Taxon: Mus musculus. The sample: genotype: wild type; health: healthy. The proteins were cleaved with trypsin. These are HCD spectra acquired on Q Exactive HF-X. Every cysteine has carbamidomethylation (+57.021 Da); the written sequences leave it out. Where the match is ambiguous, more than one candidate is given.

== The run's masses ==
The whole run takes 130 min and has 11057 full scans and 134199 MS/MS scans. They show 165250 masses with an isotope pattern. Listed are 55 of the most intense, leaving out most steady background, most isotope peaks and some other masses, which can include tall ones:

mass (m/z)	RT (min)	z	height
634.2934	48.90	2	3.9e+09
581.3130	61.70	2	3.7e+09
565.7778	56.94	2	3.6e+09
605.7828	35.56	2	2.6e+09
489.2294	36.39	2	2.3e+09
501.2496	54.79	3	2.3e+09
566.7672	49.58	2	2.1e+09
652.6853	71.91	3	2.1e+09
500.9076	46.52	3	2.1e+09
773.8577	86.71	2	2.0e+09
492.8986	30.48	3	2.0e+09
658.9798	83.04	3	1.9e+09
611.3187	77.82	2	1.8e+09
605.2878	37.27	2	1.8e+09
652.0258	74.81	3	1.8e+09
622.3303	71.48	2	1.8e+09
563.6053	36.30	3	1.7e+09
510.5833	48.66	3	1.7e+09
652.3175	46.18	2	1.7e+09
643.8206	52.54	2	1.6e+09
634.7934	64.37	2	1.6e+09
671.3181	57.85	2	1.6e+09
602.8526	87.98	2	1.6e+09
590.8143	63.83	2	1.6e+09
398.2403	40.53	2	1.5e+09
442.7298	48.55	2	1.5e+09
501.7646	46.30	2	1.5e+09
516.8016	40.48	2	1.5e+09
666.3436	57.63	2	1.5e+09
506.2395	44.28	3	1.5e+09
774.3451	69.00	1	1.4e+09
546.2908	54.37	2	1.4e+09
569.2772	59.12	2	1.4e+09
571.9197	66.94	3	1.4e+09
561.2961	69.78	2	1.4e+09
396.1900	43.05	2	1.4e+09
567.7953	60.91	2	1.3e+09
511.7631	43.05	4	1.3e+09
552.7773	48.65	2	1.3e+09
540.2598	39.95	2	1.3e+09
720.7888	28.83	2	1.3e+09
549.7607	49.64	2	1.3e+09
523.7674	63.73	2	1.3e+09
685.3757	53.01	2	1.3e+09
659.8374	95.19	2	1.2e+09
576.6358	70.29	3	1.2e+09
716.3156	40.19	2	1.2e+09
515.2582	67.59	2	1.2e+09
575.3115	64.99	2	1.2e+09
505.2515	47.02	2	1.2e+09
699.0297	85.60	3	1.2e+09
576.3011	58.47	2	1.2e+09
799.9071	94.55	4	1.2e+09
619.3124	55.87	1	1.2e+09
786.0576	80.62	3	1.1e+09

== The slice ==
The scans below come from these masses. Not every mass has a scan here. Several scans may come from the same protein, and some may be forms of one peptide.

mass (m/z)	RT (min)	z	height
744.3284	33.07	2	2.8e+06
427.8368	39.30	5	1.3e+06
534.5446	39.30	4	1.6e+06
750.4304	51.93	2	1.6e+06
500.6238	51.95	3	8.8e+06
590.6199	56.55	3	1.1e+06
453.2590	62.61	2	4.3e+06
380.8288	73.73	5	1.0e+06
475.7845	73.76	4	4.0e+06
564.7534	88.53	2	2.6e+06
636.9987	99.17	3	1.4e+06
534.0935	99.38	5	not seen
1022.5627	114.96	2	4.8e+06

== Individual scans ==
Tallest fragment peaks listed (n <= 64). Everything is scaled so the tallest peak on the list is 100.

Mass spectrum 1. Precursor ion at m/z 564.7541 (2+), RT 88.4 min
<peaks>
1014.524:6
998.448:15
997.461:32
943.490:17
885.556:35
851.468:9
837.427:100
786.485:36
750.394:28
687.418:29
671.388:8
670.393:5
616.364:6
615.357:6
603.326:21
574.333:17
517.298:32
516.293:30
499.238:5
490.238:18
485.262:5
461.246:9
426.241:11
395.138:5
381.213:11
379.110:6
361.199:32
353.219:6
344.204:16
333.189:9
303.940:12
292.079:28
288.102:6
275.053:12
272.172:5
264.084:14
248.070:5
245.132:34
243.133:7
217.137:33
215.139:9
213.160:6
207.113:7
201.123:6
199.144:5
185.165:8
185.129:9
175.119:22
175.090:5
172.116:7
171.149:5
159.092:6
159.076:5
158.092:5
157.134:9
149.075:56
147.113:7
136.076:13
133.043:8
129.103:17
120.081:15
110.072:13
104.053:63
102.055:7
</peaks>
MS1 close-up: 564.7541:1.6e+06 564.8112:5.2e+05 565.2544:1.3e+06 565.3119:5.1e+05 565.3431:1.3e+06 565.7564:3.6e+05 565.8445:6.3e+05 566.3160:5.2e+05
Interpretation: MCSFLEWR (99%)
Labelled peaks: 837.427 y6, 104.053 imm. M, 997.461 y7, 361.199 y2, 750.394 y5, 292.079 b2, 175.119 y1, 603.326 y4, 490.238 y3, 120.081 imm. F, 264.084 a2, 133.043 imm. C(cam), 102.055 imm. E, 159.092 imm. W, 379.110 b3, 158.092 y1-NH3, 395.138 int(CSF), 499.238 y7²⁺
Probable co-eluting peptide: MLVVLLQGTR, charge 2, m/z 565.34; its peaks: 245.132 b2, 333.189 y3, 461.246 y4, 574.333 y5, 687.418 y6, 786.485 y7, 885.556 y8

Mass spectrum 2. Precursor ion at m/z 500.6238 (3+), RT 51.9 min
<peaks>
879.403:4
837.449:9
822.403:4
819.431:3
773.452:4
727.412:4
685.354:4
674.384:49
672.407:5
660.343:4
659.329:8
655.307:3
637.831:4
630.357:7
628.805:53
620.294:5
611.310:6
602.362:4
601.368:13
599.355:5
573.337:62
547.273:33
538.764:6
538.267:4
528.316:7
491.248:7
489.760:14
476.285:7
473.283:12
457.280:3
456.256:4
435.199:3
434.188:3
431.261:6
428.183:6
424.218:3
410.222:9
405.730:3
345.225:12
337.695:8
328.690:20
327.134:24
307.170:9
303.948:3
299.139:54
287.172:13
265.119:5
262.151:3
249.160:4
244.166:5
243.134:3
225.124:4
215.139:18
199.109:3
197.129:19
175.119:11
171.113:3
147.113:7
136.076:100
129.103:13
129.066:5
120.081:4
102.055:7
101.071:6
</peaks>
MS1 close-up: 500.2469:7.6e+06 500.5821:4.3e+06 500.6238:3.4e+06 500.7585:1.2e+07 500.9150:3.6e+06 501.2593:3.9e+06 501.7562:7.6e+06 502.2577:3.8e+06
Interpretation: KGTGIAAQTAGIAAAAK (90%)
Labelled peaks: 129.103 y1-H2O, 601.368 y7, 287.172 b3, 147.113 y1, 528.316 b6, 431.261 y5, 101.071 imm. Q, 599.355 b7, 672.407 y8, 773.452 y9, 727.412 b8, 405.730 b9-H2O²⁺, 457.280 b5
Probable co-eluting peptide: YYTPTISR, charge 2, m/z 500.76; its peaks: 175.119 y1, 262.151 y2, 327.134 b2, 428.183 b3, 476.285 y4, 573.337 y5, 674.384 y6, 837.449 y7

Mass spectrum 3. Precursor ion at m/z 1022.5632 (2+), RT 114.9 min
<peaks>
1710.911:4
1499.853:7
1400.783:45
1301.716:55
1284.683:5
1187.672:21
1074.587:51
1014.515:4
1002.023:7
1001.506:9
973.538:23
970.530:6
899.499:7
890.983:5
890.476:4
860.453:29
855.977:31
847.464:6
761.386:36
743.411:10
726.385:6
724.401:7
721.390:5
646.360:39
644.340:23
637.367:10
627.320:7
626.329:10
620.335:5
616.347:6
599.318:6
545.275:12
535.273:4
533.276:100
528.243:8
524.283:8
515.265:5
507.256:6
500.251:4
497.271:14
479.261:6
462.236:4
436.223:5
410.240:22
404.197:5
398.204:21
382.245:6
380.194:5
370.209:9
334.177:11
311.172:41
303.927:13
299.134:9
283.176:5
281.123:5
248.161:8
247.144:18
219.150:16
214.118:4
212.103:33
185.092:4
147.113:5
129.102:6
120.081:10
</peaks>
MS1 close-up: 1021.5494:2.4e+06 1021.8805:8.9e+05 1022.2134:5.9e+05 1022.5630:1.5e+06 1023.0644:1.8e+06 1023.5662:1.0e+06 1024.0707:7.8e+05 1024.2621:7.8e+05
Interpretation: VFSPNVVNLTLVDLPGMTK (99%)
Labelled peaks: 533.276 y5, 1301.716 y12, 1074.587 y10, 1400.783 y13, 311.172 int(PNV), 646.360 y6, 761.386 y7, 212.103 int(PN), 855.977 y16²⁺, 860.453 y8, 644.340 b6, 973.538 y9, 410.240 int(PNVV), 1187.672 y11, 398.204 int(SPNV), 247.144 b2, 219.150 a2, 545.275 b5, 334.177 b3, 626.329 b6-H2O, 743.411 b7, 637.367 int(PNVVNL), 120.081 imm. F, 299.134 int(SPN), 248.161 y2, 528.243 b5-NH3, 524.283 int(PNVVN), 1499.853 y14, 627.320 b6-NH3, 899.499 y17²⁺, 616.347 a6, 726.385 b7-NH3, 129.102 y1-H2O, 847.464 y16-NH3²⁺, 970.530 b9, 890.983 y17-NH3²⁺, 281.123 int(SPN-H2O), 515.265 y5-H2O, 147.113 y1, 436.223 y4, 1284.683 y12-NH3, 185.092 int(SP), 214.118 int(NV)

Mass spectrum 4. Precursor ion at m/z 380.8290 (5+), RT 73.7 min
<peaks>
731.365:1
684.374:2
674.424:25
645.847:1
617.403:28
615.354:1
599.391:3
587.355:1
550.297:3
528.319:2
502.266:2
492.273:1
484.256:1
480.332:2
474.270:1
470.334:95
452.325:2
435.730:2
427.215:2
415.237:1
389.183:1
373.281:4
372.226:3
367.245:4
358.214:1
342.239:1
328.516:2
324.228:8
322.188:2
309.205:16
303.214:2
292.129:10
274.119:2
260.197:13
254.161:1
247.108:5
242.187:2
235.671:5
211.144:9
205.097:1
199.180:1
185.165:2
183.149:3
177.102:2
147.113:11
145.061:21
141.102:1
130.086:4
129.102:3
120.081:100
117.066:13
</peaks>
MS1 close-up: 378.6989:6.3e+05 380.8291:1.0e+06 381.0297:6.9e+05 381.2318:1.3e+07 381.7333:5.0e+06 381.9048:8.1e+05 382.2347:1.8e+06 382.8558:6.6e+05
Interpretation: unknown

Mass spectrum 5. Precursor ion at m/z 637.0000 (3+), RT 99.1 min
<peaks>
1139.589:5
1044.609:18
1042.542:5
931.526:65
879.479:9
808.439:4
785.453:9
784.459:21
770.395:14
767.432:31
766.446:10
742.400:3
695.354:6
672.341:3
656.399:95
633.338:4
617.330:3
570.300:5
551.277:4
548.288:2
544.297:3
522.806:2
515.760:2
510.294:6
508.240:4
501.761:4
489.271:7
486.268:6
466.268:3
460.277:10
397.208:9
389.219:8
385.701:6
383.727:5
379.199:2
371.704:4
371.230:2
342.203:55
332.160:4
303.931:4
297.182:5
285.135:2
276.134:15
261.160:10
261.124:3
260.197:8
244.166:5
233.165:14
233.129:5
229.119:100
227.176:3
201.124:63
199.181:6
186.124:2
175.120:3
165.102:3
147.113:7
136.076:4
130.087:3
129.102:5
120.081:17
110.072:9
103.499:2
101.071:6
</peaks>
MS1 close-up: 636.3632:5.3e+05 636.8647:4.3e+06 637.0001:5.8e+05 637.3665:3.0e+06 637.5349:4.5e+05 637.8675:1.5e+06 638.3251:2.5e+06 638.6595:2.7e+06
Interpretation: TRLDFHPYAIFLMER (90%)
Labelled peaks: 120.081 imm. F, 770.395 b6, 879.479 y7, 110.072 imm. H, 695.354 y5, 385.701 b6²⁺, 486.268 b4, 1139.589 y9, 1042.542 y8, 570.300 y9²⁺, 808.439 y6, 551.277 b9²⁺, 633.338 b5, 136.076 imm. Y, 742.400 a6, 175.120 y1, 548.288 y4, 515.760 b8²⁺, 186.124 b3²⁺
Probable co-eluting peptide: DLLFQPVAELK, charge 2, m/z 636.86; its peaks: 147.113 y1, 229.119 b2, 260.197 y2, 342.203 b3, 460.277 y4, 489.271 b4, 617.330 b5, 656.399 y6, 784.459 y7, 931.526 y8, 1044.609 y9

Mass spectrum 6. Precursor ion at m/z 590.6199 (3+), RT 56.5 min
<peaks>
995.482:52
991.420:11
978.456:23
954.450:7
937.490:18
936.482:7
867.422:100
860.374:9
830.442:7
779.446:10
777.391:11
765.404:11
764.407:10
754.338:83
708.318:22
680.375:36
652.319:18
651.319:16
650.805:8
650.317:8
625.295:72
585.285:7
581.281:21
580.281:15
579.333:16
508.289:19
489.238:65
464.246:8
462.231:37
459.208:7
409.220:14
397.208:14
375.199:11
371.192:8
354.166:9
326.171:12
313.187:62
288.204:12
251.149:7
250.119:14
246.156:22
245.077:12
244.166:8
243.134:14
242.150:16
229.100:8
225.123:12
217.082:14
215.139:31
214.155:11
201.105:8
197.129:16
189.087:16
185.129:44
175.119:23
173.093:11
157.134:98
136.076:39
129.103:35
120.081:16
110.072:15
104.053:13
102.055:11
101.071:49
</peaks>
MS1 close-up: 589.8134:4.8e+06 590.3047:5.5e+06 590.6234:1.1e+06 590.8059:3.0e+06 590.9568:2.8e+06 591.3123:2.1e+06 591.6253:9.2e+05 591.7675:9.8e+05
Interpretation: SEDGSGKGAAMVTAVAYR (90%)
Labelled peaks: 136.076 imm. Y, 680.375 y6, 175.119 y1, 508.289 y4, 189.087 a2, 217.082 b2, 409.220 y3, 104.053 imm. M, 991.420 b11, 102.055 imm. E, 777.391 y16²⁺, 779.446 y7, 860.374 b10

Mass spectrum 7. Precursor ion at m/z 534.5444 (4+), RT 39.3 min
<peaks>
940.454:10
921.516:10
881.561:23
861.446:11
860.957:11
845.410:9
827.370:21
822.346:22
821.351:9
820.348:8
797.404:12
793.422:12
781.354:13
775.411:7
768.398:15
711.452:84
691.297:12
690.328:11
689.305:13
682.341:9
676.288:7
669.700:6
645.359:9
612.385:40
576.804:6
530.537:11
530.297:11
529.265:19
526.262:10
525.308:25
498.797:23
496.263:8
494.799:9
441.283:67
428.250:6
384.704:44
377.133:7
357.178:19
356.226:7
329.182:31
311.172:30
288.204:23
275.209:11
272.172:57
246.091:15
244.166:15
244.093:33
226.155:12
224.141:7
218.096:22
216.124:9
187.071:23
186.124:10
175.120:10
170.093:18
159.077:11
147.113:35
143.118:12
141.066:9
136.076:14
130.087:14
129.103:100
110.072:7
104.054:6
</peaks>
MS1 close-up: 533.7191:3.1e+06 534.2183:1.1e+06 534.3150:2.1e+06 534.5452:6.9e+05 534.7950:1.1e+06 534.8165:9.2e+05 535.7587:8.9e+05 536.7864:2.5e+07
Interpretation: KTGKPMINLYTDKDTGKPK (90%)
Labelled peaks: 129.103 y1-H2O, 147.113 y1, 244.166 y2, 136.076 imm. Y, 130.087 y1-NH3, 226.155 y2-H2O, 860.957 y15²⁺, 530.297 p-NH3⁴⁺, 645.359 y6, 669.700 y18³⁺, 104.054 imm. M, 576.804 y10²⁺

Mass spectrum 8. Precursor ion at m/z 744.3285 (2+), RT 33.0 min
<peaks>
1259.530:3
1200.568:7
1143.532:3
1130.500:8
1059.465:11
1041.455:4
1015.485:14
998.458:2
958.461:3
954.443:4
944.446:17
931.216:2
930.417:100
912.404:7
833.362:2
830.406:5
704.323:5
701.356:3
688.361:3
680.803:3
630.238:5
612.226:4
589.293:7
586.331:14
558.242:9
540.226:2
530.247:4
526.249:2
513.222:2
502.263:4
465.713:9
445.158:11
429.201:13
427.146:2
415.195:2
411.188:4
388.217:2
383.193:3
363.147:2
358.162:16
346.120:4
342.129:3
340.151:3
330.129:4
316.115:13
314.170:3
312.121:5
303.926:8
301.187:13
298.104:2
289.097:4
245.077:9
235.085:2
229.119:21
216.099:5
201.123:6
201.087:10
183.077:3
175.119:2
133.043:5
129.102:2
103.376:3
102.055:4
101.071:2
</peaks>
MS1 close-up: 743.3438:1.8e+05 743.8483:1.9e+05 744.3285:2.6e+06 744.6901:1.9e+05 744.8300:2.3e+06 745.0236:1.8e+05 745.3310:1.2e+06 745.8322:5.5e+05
Interpretation: LDEAEPEDSGGSPGK (99%)
Labelled peaks: 930.417 y10, 229.119 b2, 358.162 b3, 301.187 y3, 316.115 int(DEA), 429.201 b4, 445.158 int(DEAE), 1059.465 y11, 201.087 int(EA), 465.713 y10²⁺, 558.242 b5, 245.077 int(DE), 1130.500 y12, 589.293 y7, 912.404 y10-H2O, 201.123 a2, 704.323 y8, 312.121 int(EAE-H2O), 530.247 a5, 1041.455 y11-H2O, 502.263 y6, 330.129 int(EAE), 102.055 imm. E, 411.188 b4-H2O, 340.151 b3-H2O, 1259.530 y13, 183.077 int(EA-H2O), 342.129 int(PED), 388.217 y4, 129.102 y1-H2O, 833.362 y9, 298.104 int(DEA-H2O), 540.226 b5-H2O
Probable co-eluting peptide: GACGQGQEDPNSLR, charge 2, m/z 744.83; its peaks: 175.119 y1, 289.097 b3, 346.120 b4, 586.331 y5, 701.356 y6, 830.406 y7, 958.461 y8, 1015.485 y9, 1200.568 y11

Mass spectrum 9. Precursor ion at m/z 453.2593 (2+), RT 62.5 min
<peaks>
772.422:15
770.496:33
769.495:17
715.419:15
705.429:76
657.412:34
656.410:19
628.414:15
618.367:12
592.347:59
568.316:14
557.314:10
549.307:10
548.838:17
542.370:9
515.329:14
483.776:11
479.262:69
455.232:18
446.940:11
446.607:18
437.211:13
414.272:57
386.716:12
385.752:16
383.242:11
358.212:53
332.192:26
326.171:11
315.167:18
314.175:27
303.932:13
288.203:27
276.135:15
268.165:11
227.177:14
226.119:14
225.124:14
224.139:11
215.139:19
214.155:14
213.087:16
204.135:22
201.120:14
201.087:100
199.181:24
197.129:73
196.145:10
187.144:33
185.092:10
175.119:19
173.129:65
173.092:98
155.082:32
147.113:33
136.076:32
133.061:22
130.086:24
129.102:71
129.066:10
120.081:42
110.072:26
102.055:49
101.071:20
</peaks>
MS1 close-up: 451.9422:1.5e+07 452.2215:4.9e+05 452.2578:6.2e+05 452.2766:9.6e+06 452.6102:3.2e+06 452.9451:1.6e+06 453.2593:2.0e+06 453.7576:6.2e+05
Interpretation: AELLFQGK (99%)
Labelled peaks: 201.087 b2, 173.092 a2, 705.429 y6, 129.102 y1-H2O, 479.262 y4, 592.347 y5, 102.055 imm. E, 120.081 imm. F, 147.113 y1, 314.175 b3, 332.192 y3, 130.086 y1-NH3, 204.135 y2, 101.071 imm. Q, 315.167 y3-NH3
Probable co-eluting peptide: QLETILNKPGLK, charge 3, m/z 451.94; its peaks: 414.272 y4, 542.370 y5, 656.410 y6, 769.495 y7

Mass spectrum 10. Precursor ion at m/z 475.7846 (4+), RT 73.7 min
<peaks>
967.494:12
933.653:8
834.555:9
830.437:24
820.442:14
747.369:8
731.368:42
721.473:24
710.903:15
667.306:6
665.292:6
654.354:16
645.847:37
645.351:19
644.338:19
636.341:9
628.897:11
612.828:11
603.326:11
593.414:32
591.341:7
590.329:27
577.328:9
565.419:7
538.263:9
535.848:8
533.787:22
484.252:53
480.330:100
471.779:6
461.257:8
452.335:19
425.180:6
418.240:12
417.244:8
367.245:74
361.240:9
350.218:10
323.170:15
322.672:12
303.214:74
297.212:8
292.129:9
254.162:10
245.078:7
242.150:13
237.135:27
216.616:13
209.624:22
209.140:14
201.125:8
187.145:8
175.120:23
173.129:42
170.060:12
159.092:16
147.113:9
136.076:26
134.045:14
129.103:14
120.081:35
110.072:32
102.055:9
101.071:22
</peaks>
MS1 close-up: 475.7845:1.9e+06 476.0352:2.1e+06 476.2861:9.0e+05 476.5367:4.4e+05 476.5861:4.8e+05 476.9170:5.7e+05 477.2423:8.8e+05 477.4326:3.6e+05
Interpretation: RPLILQLVHVSPEDKR (99%)
Labelled peaks: 480.330 b4, 367.245 b3, 303.214 y2, 484.252 y8²⁺, 731.368 y6, 645.847 y11-NH3²⁺, 110.072 imm. H, 593.414 b5, 590.329 y10²⁺, 237.135 b2-NH3, 721.473 b6, 830.437 y7, 175.120 y1, 533.787 y9²⁺, 101.071 imm. Q, 209.624 y3²⁺, 644.338 y5, 452.335 a4, 645.351 y11-H2O²⁺, 654.354 y11²⁺, 710.903 y12²⁺, 323.170 y8³⁺, 242.150 int(LQ), 967.494 y8, 418.240 y3, 322.672 y5²⁺, 628.897 b11²⁺, 254.162 b2, 350.218 b3-NH3, 102.055 imm. E, 361.240 b6²⁺, 834.555 b7, 535.848 b9²⁺, 297.212 b5²⁺, 565.419 a5, 245.078 int(ED)

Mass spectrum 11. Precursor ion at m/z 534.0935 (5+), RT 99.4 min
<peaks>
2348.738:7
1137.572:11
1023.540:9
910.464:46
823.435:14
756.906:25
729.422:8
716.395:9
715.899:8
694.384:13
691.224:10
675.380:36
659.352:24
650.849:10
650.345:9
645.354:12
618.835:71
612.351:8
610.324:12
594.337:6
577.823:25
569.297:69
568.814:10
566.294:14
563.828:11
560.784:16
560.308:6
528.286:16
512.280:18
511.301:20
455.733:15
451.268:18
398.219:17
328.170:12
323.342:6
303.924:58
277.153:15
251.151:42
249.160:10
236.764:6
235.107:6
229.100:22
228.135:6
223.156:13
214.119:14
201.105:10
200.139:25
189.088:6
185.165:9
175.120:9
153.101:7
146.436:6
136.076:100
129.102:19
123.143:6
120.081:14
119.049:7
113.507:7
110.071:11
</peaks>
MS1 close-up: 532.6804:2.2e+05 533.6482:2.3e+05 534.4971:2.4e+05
Interpretation: HLFLTSKPMVYLVNLSEKDYIR (99%)
Labelled peaks: 136.076 imm. Y, 618.835 y10²⁺, 569.297 y9²⁺, 910.464 y7, 251.151 b2, 675.380 y11²⁺, 200.139 int(NL-CO), 756.906 y12²⁺, 577.823 b10²⁺, 659.352 b11²⁺, 229.100 int(PM), 511.301 b4, 512.280 y8²⁺, 451.268 y3, 398.219 b3, 528.286 b9²⁺, 560.784 y9-NH3²⁺, 277.153 int(YL), 455.733 y7²⁺, 823.435 y6, 120.081 imm. F, 214.119 int(VN), 566.294 y4, 694.384 y5, 223.156 a2, 610.324 y10-NH3²⁺, 328.170 int(PMV), 1137.572 y9, 110.071 imm. H, 650.849 b11-NH3²⁺, 568.814 b10-H2O²⁺, 201.105 int(PM-CO), 249.160 int(YL-CO), 175.120 y1, 716.395 b12²⁺ iso1, 1023.540 y8, 650.345 b11-H2O²⁺, 612.351 b5, 715.899 b12²⁺, 228.135 int(NL), 594.337 b5-H2O, 189.088 int(TS)

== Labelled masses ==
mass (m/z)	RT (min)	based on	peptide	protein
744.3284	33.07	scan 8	LDEAEPEDSGGSPGK	Chlsn
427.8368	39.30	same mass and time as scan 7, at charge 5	KTGKPMINLYTDKDTGKPK	Taf15
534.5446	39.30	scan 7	KTGKPMINLYTDKDTGKPK	Taf15
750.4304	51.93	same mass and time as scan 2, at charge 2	KGTGIAAQTAGIAAAAK	Mrps11
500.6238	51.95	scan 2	KGTGIAAQTAGIAAAAK	Mrps11
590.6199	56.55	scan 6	SEDGSGKGAAMVTAVAYR	Hk2
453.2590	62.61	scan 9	AELLFQGK	Hk2
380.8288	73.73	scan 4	unknown	-
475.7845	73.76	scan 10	RPLILQLVHVSPEDKR	Dnm1l
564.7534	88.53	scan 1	MCSFLEWR	Ap1s1 (or a close relative)
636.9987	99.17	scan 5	TRLDFHPYAIFLMER	Ptgis
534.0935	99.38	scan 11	HLFLTSKPMVYLVNLSEKDYIR	Ola1
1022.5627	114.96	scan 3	VFSPNVVNLTLVDLPGMTK	Dnm1l

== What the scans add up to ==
- Scans 3 and 10: 2 peptides of Dynamin-1-like protein (Dnm1l, Q8K1M6). These scans cover residues 61-76 and 134-152 of its 736 residues.
- Scans 6 and 9: 2 peptides of Hexokinase-2 (Hk2, O08528). These scans cover residues 316-323 and 445-462 of its 917 residues.